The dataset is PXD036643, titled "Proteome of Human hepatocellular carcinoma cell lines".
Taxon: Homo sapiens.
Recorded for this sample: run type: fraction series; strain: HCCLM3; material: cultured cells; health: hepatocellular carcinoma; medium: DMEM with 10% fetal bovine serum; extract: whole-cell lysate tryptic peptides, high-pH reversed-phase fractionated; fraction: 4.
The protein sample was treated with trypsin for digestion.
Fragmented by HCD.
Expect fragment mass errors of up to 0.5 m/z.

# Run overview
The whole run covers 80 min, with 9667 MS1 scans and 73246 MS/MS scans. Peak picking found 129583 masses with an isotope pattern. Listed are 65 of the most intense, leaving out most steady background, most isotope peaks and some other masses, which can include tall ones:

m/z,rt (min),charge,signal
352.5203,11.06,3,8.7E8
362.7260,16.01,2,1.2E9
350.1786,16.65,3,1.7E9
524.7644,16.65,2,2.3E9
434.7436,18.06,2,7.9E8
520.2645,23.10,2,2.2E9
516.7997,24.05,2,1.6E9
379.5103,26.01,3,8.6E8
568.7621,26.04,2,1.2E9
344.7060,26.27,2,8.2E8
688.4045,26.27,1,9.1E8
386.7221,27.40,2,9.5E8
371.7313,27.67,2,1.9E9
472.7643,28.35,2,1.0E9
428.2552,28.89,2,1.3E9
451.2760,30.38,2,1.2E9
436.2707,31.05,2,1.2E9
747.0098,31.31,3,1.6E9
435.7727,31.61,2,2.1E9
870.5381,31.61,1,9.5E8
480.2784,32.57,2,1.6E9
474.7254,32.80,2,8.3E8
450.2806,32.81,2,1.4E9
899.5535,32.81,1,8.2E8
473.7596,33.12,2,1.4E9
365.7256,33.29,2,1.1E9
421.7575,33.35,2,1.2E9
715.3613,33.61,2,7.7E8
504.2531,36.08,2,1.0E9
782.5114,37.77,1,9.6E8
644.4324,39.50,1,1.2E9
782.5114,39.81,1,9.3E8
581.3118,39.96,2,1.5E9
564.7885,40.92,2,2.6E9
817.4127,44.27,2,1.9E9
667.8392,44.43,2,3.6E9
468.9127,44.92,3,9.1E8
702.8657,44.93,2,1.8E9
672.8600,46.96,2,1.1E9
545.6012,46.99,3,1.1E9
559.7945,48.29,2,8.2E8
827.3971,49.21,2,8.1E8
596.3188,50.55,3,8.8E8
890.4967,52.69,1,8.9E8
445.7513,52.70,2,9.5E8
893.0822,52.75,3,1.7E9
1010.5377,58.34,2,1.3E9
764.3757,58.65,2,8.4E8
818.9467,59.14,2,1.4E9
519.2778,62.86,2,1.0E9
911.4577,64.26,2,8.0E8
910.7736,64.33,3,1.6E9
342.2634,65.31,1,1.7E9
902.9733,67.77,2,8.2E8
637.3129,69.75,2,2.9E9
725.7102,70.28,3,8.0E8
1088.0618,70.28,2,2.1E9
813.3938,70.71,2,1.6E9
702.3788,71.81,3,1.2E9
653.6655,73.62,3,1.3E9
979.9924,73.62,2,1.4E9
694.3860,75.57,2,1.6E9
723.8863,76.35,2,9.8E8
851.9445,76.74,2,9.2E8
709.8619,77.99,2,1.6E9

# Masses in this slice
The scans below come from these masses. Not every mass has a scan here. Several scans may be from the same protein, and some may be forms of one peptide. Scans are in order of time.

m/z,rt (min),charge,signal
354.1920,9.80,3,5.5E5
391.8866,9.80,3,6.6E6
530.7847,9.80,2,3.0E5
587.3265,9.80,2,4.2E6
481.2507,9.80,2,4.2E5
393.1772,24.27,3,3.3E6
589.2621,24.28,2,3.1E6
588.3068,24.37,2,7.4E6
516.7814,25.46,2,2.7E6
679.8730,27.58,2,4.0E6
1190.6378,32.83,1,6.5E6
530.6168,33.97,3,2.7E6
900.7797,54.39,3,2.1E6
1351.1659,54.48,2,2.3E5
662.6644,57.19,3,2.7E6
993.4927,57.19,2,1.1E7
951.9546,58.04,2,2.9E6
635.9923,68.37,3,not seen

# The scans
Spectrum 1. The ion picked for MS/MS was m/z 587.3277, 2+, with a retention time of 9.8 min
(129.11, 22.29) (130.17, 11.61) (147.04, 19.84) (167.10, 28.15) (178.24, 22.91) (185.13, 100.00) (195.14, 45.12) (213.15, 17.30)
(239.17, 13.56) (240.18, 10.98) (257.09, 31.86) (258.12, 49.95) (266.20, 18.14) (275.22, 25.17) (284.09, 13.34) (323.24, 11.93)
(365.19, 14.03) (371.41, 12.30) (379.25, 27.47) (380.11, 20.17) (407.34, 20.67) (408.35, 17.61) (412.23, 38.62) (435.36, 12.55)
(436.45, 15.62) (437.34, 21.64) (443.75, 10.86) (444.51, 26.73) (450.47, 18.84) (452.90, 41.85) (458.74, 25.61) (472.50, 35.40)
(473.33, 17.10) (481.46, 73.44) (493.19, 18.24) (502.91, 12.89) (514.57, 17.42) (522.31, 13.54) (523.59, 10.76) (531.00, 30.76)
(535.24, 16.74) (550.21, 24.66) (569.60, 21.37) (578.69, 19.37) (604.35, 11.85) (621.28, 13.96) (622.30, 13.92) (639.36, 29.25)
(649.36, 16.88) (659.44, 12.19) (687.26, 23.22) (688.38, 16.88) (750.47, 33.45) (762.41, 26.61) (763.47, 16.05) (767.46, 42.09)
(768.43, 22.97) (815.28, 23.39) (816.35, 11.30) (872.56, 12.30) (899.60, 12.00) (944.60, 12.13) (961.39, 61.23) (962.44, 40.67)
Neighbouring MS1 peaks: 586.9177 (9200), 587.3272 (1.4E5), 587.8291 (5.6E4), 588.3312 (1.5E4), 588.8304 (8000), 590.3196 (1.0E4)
Rank 1: LVGHQNLHQK (confident, 99%)
Source protein: Kinesin-like protein KIF15 (KIF15, Q9NS87)
Fragment ions: a(2) at 185.13, y(8)++ at 481.46, y(8) at 961.39, y(2)-NH3 at 258.12, b(2)-H2O at 195.14, y(6) at 767.46, y(7)++ at 452.90, y(8) isotope at 962.44, y(3) at 412.23, y(2)-H2O at 257.09, y(9)++ at 531.00, y(5) at 639.36, a(4) at 379.25, b(7) at 762.41, y(2) at 275.22, y(6) isotope at 768.43, y(1)-H2O at 129.11, b(4) at 407.34, y(1) at 147.04, b(2) at 213.15, b(6) at 649.36, b(5) at 535.24, b(7) isotope at 763.47, b(8) at 899.60

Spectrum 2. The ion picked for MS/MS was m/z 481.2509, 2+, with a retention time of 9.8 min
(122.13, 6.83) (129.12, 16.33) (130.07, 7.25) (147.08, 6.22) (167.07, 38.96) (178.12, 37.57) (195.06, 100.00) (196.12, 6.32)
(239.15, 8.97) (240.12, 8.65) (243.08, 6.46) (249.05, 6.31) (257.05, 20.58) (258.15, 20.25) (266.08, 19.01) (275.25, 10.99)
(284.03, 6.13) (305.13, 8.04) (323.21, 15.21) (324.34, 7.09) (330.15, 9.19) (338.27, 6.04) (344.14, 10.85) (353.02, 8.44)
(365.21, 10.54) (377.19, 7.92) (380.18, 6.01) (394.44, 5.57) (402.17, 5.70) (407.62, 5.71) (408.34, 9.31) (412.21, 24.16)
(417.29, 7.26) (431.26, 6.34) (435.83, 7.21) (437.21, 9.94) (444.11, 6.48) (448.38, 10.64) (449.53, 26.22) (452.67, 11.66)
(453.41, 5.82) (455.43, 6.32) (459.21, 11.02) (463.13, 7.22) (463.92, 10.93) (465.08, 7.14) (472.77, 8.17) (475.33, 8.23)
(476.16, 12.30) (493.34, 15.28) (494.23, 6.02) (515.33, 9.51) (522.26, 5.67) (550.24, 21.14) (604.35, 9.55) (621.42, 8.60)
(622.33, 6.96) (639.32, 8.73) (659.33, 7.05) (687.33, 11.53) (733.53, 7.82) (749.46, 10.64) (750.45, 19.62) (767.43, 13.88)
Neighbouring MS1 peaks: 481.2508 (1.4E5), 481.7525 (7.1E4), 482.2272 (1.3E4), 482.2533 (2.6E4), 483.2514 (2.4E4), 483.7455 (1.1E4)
Against scan 1, this peptide measures about 212.15 Da lighter. The two peak together, so the shorter may have broken off the longer in the ion source. Shared peaks include scan 1's y(1), y(2), y(3), y(5) and y(6). Shifted by that mass: scan 1's b(4) to 195.06 (b(2) here), b(5) to 323.21 (b(3) here), b(6) to 437.21 (b(4) here), b(7) to 550.24 (b(5) here), b(8) to 687.33 (b(6) here).
Rank 1: GHQNLHQK (confident, 99%)
Source protein: Kinesin-like protein KIF15 (KIF15, Q9NS87)
Fragment ions: b(2) at 195.06, a(2) at 167.07, y(3) at 412.21, b(5) at 550.24, y(1)-H2O at 129.12, b(3) at 323.21, y(6) at 767.43, b(6) at 687.33, y(2) at 275.25, b(4) at 437.21, y(5) at 639.32, b(3)-H2O at 305.13, a(6) at 659.33, y(1) at 147.08, a(5) at 522.26

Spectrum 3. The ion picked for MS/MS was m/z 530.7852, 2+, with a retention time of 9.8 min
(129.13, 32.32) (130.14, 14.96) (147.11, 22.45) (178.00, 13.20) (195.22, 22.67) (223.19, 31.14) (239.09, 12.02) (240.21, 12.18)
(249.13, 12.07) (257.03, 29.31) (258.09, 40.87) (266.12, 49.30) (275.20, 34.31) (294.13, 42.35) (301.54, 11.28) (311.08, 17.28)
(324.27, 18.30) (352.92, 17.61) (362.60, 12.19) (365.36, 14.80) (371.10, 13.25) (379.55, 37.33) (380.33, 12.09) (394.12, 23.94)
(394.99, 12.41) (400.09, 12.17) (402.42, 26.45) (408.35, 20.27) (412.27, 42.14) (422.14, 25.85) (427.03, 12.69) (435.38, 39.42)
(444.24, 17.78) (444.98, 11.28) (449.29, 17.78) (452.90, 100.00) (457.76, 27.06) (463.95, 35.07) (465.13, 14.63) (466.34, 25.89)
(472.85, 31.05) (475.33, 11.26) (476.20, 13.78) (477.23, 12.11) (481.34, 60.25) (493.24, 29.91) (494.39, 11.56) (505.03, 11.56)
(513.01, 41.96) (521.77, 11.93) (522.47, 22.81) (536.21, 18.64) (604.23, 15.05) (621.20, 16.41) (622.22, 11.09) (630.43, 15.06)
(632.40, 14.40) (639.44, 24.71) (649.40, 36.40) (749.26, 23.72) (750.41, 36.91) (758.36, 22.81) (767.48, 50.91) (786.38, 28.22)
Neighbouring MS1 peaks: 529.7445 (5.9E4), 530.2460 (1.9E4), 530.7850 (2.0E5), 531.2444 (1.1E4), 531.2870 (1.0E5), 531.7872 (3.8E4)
Relative to scan 2, this peptide measures about 99.07 Da heavier. The two peak together, so the shorter may have broken off the longer in the ion source. Recurring here: scan 2's y(1), y(2), y(3), y(5) and y(6). Shifted by that mass: scan 2's b(2) to 294.13 (b(3) here), b(4) to 536.21 (b(5) here), b(5) to 649.40 (b(6) here), b(6) to 786.38 (b(7) here).
Rank 1: VGHQNLHQK (confident, 99%)
Source protein: Kinesin-like protein KIF15 (KIF15, Q9NS87)
Fragment ions: y(7)++ at 452.90, y(8)++ at 481.34, y(6) at 767.48, a(3) at 266.12, b(3) at 294.13, y(3) at 412.27, b(6) at 649.40, y(2) at 275.20, a(2) at 129.13, b(7) at 786.38, y(5) at 639.44, y(1) at 147.11, b(5) at 536.21, precursor-H2O++ at 521.77

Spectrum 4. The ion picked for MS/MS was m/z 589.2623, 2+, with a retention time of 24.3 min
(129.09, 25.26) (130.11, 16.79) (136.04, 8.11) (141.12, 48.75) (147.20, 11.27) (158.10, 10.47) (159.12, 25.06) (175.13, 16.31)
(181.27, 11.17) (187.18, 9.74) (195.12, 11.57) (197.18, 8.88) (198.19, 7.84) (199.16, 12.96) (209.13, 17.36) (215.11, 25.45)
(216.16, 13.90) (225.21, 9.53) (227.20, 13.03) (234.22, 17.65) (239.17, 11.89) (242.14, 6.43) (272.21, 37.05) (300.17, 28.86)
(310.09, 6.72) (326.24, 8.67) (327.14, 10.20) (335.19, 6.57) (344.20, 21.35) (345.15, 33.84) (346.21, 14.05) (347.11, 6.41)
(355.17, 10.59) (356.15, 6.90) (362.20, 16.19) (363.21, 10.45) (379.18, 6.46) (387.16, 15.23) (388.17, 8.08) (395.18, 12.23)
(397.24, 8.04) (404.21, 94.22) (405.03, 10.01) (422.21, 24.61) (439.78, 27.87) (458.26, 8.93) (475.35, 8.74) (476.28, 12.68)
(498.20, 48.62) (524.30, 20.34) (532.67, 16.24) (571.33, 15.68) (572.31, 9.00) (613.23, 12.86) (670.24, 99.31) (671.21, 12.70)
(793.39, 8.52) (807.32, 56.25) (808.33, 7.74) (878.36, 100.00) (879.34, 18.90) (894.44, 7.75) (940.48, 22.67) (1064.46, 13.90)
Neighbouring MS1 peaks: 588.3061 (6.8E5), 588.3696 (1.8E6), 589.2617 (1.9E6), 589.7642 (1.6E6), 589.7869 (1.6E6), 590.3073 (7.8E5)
Rank 1: IWAHGDYC[Carbamidomethyl]R (confident, 99%)
Source protein: Acetoacetyl-CoA synthetase (AACS, Q86V21)
Fragment ions: y(7) at 878.36, y(5) at 670.24, y(6)++ at 404.21, y(6) at 807.32, y(3) at 498.20, a(2) at 272.21, b(2) at 300.17, y(7)++ at 439.78, imm(W) at 159.12, y(7) isotope at 879.34, y(1) at 175.13, y(8) at 1064.46, y(4) at 613.23, y(5) isotope at 671.21, y(1)-NH3 at 158.10, imm(Y) at 136.04, y(6) isotope at 808.33, y(2) at 335.19

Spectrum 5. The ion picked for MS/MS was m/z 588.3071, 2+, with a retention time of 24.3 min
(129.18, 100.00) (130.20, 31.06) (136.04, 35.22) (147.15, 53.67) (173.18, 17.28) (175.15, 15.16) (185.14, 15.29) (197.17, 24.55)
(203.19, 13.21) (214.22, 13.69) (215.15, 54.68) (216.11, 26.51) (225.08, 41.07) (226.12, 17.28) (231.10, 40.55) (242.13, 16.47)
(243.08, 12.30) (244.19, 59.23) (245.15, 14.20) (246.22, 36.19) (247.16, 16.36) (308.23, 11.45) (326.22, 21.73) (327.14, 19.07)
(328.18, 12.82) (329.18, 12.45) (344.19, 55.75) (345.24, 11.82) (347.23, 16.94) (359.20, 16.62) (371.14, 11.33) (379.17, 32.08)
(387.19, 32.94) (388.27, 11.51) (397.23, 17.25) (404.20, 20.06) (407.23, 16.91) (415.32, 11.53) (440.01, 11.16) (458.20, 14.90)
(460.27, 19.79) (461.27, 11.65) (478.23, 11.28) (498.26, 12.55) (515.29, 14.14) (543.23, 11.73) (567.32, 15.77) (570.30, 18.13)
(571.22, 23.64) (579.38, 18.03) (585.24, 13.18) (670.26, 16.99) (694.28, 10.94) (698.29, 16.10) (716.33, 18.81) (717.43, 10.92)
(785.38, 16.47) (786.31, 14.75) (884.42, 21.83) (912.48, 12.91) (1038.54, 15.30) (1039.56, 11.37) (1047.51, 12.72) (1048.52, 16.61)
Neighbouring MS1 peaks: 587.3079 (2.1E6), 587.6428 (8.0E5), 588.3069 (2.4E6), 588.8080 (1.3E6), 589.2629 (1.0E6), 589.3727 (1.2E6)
Rank 1: HSATSTMLTVK (fairly confident, 95%)
Source protein: Neuron navigator 3 (NAV3, Q8IVL0)
Fragment ions: y(1)-H2O at 129.18, y(1) at 147.15, b(2) at 225.08, y(2) at 246.22, b(4)-H2O at 379.17, a(2) at 197.17, y(4) at 460.27, b(7) at 716.33, precursor-H2O++ at 579.38, b(4) at 397.23, y(3) at 347.23, b(7)-H2O at 698.29, b(6)-H2O at 567.32, y(10) at 1038.54, b(6) at 585.24, b(9)-H2O at 912.48, y(10) isotope at 1039.56, b(7) isotope at 717.43

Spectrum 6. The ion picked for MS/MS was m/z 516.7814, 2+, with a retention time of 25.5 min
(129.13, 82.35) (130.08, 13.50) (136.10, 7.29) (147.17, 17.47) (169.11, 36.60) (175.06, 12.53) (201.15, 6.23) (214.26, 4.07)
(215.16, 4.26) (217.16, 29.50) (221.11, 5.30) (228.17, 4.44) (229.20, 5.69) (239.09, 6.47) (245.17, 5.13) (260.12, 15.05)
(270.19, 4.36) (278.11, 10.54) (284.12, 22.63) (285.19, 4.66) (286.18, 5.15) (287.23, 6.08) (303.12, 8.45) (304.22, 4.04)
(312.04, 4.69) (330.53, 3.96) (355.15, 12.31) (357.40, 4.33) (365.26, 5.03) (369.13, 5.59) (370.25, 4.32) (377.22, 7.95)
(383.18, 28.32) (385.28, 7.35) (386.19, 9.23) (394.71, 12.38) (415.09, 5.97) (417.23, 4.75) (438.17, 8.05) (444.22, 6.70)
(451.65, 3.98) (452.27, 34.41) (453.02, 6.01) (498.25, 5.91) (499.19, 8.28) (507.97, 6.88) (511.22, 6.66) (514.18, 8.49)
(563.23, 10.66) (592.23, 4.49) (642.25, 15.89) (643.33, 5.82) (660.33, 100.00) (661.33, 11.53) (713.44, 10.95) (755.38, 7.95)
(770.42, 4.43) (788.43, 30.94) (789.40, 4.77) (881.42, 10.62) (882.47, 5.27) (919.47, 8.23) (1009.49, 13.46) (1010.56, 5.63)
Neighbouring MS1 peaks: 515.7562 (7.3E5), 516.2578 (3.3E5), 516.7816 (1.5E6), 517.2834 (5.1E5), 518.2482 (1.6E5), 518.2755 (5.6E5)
Rank 1: LMKPGEVMK (confident, 99%)
Source protein: 1,25-dihydroxyvitamin D(3) 24-hydroxylase, mitochondrial (CYP24A1, Q07973)
Fragment ions: y(6) at 660.33, y(1)-H2O at 129.13, b(4)-H2O at 452.27, y(7) at 788.43, a(2) at 217.16, y(1) at 147.17, y(6)-H2O at 642.25, y(2)-H2O at 260.12, y(7)++ at 394.71, b(3)-H2O at 355.15, y(6) isotope at 661.33, y(5) at 563.23, y(2) at 278.11, y(8) at 919.47, y(3) at 377.22, b(7) at 755.38, b(2) at 245.17, y(7) isotope at 789.40, y(7)-H2O at 770.42

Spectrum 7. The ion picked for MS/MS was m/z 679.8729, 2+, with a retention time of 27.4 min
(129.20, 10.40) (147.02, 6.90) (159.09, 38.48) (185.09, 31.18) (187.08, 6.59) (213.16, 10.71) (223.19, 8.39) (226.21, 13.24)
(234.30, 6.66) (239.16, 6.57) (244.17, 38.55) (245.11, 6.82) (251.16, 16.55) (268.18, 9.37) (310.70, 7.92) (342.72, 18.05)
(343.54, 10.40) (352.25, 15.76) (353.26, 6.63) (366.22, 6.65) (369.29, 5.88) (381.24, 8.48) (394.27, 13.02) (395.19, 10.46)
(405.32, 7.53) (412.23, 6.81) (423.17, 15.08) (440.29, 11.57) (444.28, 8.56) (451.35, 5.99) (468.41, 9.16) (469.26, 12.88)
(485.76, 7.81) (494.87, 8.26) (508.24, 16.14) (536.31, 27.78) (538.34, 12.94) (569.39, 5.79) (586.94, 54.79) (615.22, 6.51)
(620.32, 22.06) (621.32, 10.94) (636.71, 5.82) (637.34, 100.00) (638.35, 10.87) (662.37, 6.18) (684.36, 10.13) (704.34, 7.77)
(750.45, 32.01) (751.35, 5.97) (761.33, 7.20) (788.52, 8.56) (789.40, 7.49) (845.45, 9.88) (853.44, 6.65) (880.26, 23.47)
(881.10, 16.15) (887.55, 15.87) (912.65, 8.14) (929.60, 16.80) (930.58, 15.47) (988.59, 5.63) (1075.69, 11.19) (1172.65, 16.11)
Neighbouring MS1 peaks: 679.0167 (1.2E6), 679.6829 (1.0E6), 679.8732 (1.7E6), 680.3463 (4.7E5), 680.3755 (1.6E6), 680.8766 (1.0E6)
Rank 1: SVPSTHLPAGPAPK (confident, 99%)
Source protein: Charged multivesicular body protein 4a (CHMP4A, Q9BY43)
Fragment ions: y(7) at 637.34, y(12)++ at 586.94, y(2) at 244.17, a(2) at 159.09, y(8) at 750.45, y(7)-NH3 at 620.32, y(12) at 1172.65, y(9) at 887.55, y(2)-H2O at 226.21, y(4)-H2O at 394.27, y(11)++ at 538.34, y(5) at 469.26, y(11) at 1075.69, y(7)-NH3 isotope at 621.32, y(7) isotope at 638.35, y(1)-H2O at 129.20, a(5) or y(9)++ at 444.28, y(10)++ at 494.87, y(10)-H2O++ at 485.76, b(7)-H2O at 704.34, y(1) at 147.02, y(4) at 412.23, b(2) at 187.08, y(5)-H2O at 451.35, y(8) isotope at 751.35, y(10) at 988.59

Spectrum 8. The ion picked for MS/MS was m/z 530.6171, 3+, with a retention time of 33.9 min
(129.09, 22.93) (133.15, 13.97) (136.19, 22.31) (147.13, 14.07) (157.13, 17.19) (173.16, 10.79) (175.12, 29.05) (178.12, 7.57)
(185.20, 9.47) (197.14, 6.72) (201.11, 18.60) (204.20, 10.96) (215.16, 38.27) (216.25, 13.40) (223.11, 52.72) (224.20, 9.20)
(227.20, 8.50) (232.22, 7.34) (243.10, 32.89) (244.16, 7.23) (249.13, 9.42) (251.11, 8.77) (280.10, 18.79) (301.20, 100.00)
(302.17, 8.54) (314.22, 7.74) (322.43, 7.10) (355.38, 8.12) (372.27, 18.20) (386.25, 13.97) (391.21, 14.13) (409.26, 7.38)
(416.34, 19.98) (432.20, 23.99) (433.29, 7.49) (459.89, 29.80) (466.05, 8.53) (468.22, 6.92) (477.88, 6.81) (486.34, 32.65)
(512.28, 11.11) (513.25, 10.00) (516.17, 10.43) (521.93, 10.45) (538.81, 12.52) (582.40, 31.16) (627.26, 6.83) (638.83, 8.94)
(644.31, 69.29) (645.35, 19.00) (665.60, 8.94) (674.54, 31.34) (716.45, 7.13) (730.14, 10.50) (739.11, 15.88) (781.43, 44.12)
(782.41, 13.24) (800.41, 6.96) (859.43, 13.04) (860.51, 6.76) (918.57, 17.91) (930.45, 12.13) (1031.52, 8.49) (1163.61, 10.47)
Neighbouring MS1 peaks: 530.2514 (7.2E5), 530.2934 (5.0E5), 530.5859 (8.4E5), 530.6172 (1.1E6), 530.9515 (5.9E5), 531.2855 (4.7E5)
Rank 1: LEALSSAHHLDQIR (confident, 99%)
Source protein: Neuron navigator 3 (NAV3, Q8IVL0)
Fragment ions: b(6)++ or y(7)-H2O+++ at 301.20, y(5) at 644.31, y(6) at 781.43, a(2) at 215.16, b(2) at 243.10, a(5) or y(8)-H2O++ at 486.34, y(12)++ at 674.54, y(10)++ at 582.40, y(7)++ at 459.89, y(1) at 175.12, y(3) at 416.34, y(5) isotope at 645.35, y(7) at 918.57, y(1)-H2O at 157.13, y(13)++ at 739.11, y(6)++ at 391.21, y(6) isotope at 782.41, y(9)++ at 538.81, y(10) at 1163.61, y(11)++ at 638.83, b(3) at 314.22, b(4)-H2O at 409.26, y(5)-NH3 at 627.26

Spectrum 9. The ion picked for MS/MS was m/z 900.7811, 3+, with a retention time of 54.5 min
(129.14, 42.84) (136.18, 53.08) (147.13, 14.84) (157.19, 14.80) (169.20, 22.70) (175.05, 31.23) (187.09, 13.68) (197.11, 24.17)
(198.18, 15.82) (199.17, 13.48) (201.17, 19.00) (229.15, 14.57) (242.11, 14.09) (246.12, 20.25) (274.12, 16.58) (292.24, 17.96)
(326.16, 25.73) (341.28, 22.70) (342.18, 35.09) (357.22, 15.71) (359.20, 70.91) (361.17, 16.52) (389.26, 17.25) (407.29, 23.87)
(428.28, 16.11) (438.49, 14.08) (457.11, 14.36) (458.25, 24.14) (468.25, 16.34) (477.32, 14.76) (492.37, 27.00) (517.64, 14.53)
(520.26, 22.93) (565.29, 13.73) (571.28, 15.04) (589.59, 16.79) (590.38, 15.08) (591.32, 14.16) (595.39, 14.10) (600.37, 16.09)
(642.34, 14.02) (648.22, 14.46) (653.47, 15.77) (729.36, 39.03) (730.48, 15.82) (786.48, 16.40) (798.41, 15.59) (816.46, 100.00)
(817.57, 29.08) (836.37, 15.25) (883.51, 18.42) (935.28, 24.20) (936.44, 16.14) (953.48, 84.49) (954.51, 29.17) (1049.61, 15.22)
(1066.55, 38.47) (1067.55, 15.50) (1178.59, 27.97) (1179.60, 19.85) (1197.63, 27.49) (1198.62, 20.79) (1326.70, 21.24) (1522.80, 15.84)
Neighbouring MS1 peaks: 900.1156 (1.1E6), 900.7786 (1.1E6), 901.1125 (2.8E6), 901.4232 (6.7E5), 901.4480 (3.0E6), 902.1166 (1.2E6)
Rank 1: KYDIQATDNEPVEMLHSGTLVPSR (confident, 99%)
Source protein: 1,25-dihydroxyvitamin D(3) 24-hydroxylase, mitochondrial (CYP24A1, Q07973)
Fragment ions: y(8) at 816.46, y(9) at 953.48, y(3) at 359.20, imm(Y) at 136.18, y(7) at 729.36, y(10) at 1066.55, y(3)-NH3 at 342.18, y(1) at 175.05, y(9) isotope at 954.51, y(8) isotope at 817.57, b(10) at 1178.59, y(11) at 1197.63, y(4) at 458.25, b(3) at 407.29, b(4) at 520.26, y(12) at 1326.70, y(11) isotope at 1198.62, y(16)++ at 883.51, b(2) at 292.24, b(3)-H2O at 389.26, y(16)+++ or b(10)++ at 589.59, b(2)-H2O at 274.12, b(8)++ at 468.25, y(14) at 1522.80, y(7) isotope at 730.48, y(8)-H2O at 798.41, y(10) isotope at 1067.55, b(9) or y(10)-NH3 at 1049.61, y(5) at 571.28, y(1)-H2O at 157.19, y(9)++ at 477.32, b(5) at 648.22

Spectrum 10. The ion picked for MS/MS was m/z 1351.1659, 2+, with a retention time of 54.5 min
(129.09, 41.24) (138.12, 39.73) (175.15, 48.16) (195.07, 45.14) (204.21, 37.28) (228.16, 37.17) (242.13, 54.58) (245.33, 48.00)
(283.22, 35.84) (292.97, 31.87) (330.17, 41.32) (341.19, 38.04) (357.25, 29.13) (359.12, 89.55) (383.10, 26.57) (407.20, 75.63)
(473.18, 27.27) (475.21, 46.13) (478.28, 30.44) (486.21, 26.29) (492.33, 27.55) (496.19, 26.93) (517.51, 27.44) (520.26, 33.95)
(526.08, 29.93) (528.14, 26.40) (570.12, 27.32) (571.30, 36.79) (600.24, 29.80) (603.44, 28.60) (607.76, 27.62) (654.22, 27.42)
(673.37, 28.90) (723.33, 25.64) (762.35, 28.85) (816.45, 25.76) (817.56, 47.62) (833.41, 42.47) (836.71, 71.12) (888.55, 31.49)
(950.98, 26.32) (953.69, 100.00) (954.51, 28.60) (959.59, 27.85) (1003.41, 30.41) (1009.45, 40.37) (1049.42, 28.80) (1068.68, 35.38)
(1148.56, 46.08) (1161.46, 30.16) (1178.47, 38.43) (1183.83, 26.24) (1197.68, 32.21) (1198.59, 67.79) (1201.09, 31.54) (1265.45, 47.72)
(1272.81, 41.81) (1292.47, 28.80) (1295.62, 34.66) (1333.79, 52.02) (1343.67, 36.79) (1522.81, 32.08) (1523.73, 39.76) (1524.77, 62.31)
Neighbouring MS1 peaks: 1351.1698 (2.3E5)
Rank 1: KYDIQATDNEPVEMLHSGTLVPSR with an M+1 precursor (fairly confident, 90%)
Source protein: 1,25-dihydroxyvitamin D(3) 24-hydroxylase, mitochondrial (CYP24A1, Q07973)
Fragment ions: y(9) at 953.69, y(3) at 359.12, b(3) at 407.20, y(1) at 175.15, b(10) at 1178.47, y(5) at 571.30, b(4) at 520.26, y(11) at 1197.68, y(14) at 1522.81, b(10)-NH3 at 1161.46, y(14)++ at 762.35, b(9) at 1049.42, y(9) isotope at 954.51, a(4) at 492.33, y(8) at 816.45

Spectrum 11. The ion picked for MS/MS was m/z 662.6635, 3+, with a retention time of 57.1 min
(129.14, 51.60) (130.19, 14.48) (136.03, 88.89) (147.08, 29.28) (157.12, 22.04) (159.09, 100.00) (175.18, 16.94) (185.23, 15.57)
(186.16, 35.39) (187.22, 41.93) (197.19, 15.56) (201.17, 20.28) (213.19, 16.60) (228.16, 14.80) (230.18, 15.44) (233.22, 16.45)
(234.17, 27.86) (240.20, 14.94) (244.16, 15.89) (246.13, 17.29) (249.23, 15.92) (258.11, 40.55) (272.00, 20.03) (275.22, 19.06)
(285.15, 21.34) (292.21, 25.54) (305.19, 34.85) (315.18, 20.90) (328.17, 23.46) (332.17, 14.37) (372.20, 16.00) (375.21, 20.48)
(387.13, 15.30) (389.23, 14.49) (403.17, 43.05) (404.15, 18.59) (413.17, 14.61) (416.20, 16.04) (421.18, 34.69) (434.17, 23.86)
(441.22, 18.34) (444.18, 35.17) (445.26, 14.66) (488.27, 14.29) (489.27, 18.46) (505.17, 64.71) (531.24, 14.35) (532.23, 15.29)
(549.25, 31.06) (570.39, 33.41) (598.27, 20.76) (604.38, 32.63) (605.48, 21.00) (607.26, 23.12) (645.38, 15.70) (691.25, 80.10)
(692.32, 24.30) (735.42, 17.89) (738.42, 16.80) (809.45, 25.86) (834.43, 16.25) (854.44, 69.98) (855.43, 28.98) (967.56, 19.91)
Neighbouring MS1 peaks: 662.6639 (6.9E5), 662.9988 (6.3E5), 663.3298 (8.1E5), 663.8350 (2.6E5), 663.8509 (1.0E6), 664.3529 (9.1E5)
Rank 1: SVQEYQVGQLYSVAEASK (confident, 99%)
Source protein: Phosphatidylinositol transfer protein beta isoform (PITPNB, P48739)
Fragment ions: a(2) at 159.09, imm(Y) at 136.03, y(7) at 691.25, y(8) at 854.44, y(5) at 505.17, y(1)-H2O at 129.14, b(2) at 187.22, b(4) at 444.18, y(3) at 305.19, y(6) at 604.38, y(1) at 147.08, y(8) isotope at 855.43, y(2) at 234.17, y(7) isotope at 692.32, y(4) at 434.17, b(5) at 607.26, b(3) at 315.18, y(9) at 967.56, b(6) at 735.42, b(7) at 834.43, y(4)-H2O or a(4) at 416.20, b(4) isotope at 445.26, y(5)-NH3 at 488.27

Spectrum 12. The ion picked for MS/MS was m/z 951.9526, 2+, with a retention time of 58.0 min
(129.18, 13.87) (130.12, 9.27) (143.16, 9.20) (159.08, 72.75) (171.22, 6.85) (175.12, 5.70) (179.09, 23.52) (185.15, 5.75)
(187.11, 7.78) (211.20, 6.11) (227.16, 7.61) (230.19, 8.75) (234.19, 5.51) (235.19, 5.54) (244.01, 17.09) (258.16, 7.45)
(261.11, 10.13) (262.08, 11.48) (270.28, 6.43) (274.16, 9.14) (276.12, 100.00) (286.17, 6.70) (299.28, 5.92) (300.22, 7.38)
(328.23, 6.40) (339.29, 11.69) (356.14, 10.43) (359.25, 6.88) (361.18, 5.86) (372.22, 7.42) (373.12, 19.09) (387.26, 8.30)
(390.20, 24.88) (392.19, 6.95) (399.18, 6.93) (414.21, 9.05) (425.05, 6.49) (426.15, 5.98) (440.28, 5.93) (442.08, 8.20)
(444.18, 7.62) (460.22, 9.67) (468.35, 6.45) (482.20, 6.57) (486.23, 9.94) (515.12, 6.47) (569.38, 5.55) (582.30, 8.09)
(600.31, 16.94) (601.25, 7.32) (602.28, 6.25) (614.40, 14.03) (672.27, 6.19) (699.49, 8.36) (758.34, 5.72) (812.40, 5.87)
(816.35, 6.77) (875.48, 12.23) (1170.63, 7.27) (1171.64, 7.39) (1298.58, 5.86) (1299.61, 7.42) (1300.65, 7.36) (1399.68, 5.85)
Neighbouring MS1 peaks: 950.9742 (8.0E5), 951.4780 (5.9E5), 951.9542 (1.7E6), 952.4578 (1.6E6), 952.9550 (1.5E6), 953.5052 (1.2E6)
Rank 1: AVWGESGELVC[Carbamidomethyl]TKPIPC[Carbamidomethyl] (confident, 98%)
Source protein: Acetoacetyl-CoA synthetase (AACS, Q86V21)
Fragment ions: y(2) at 276.12, imm(W) at 159.08, y(1) at 179.09, y(5) at 614.40, y(7) at 875.48, b(3)-H2O at 339.29, y(4) at 486.23, a(2) at 143.16, b(4) at 414.21, y(2)-H2O at 258.16, y(3)-NH3 at 372.22, b(11)-H2O at 1170.63, b(2) at 171.22, b(8) at 816.35, b(13)-H2O at 1399.68

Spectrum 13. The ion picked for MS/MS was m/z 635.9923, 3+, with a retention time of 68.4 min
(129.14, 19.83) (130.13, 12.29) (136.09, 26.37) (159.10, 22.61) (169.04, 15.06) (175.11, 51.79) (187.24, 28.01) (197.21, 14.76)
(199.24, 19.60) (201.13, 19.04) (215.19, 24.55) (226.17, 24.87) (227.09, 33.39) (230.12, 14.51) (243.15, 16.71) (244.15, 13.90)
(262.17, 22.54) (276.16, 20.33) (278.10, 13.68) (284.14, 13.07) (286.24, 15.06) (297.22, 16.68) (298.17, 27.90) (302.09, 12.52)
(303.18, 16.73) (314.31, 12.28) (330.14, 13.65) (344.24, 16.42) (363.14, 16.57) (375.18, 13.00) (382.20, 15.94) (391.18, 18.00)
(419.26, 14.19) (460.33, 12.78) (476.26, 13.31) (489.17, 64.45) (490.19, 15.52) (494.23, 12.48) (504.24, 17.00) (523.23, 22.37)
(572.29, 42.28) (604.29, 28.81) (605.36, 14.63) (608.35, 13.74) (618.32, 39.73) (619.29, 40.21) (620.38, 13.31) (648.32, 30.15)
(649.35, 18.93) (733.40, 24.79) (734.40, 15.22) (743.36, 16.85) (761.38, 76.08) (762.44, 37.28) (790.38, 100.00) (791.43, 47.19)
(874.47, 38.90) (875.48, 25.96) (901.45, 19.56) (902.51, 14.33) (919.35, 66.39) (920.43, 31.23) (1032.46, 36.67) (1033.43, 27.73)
Rank 1: KEGYGLLILEGEDWQR (confident, 99%)
Source protein: 1,25-dihydroxyvitamin D(3) 24-hydroxylase, mitochondrial (CYP24A1, Q07973)
Fragment ions: y(6) at 790.38, b(7) at 761.38, y(7) at 919.35, y(3) at 489.17, y(1) at 175.11, y(6) isotope at 791.43, b(8) at 874.47, b(7) isotope at 762.44, y(8) at 1032.46, y(7) isotope at 920.43, b(6) at 648.32, y(4) at 604.29, b(3)-NH3 at 298.17, y(8) isotope at 1033.43, imm(Y) at 136.09, b(8) isotope at 875.48, y(5) or a(7) at 733.40, imm(W) at 159.10, b(7)-H2O at 743.36, y(2) at 303.18, y(3) isotope at 490.19, y(4) isotope at 605.36, a(2) at 230.12, b(9)++ at 494.23

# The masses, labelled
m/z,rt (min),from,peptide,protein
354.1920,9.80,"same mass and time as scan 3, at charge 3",VGHQNLHQK,KIF15
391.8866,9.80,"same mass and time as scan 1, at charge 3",LVGHQNLHQK,KIF15
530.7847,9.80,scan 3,VGHQNLHQK,KIF15
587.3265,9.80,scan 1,LVGHQNLHQK,KIF15
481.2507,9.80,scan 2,GHQNLHQK,KIF15
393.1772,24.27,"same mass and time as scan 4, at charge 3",IWAHGDYC[Carbamidomethyl]R,AACS
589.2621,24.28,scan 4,IWAHGDYC[Carbamidomethyl]R,AACS
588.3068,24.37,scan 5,HSATSTMLTVK,NAV3
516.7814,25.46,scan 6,LMKPGEVMK,CYP24A1
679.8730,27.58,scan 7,SVPSTHLPAGPAPK,CHMP4A
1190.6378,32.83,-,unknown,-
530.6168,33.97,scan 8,LEALSSAHHLDQIR,NAV3
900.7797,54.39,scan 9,KYDIQATDNEPVEMLHSGTLVPSR,CYP24A1
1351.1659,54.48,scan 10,KYDIQATDNEPVEMLHSGTLVPSR with an M+1 precursor,CYP24A1
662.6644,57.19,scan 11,SVQEYQVGQLYSVAEASK,PITPNB
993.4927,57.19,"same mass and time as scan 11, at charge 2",SVQEYQVGQLYSVAEASK,PITPNB
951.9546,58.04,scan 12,AVWGESGELVC[Carbamidomethyl]TKPIPC[Carbamidomethyl],AACS
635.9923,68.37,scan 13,KEGYGLLILEGEDWQR,CYP24A1

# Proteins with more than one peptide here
- Scans 1, 2 and 3: 3 peptides of Kinesin-like protein KIF15 (KIF15, Q9NS87). These scans cover residues 1343-1352 of its 1388 residues.
- Scans 4 and 12: 2 peptides of Acetoacetyl-CoA synthetase (AACS, Q86V21). These scans cover residues 477-493 and 518-526 of its 672 residues.
- Scans 5 and 8: 2 peptides of Neuron navigator 3 (NAV3, Q8IVL0). These scans cover residues 341-351 and 1819-1832 of its 2385 residues.
- Scans 6, 9, 10 and 13: 3 peptides of 1,25-dihydroxyvitamin D(3) 24-hydroxylase, mitochondrial (CYP24A1, Q07973). These scans cover residues 142-157, 166-174 and 482-505 of its 514 residues.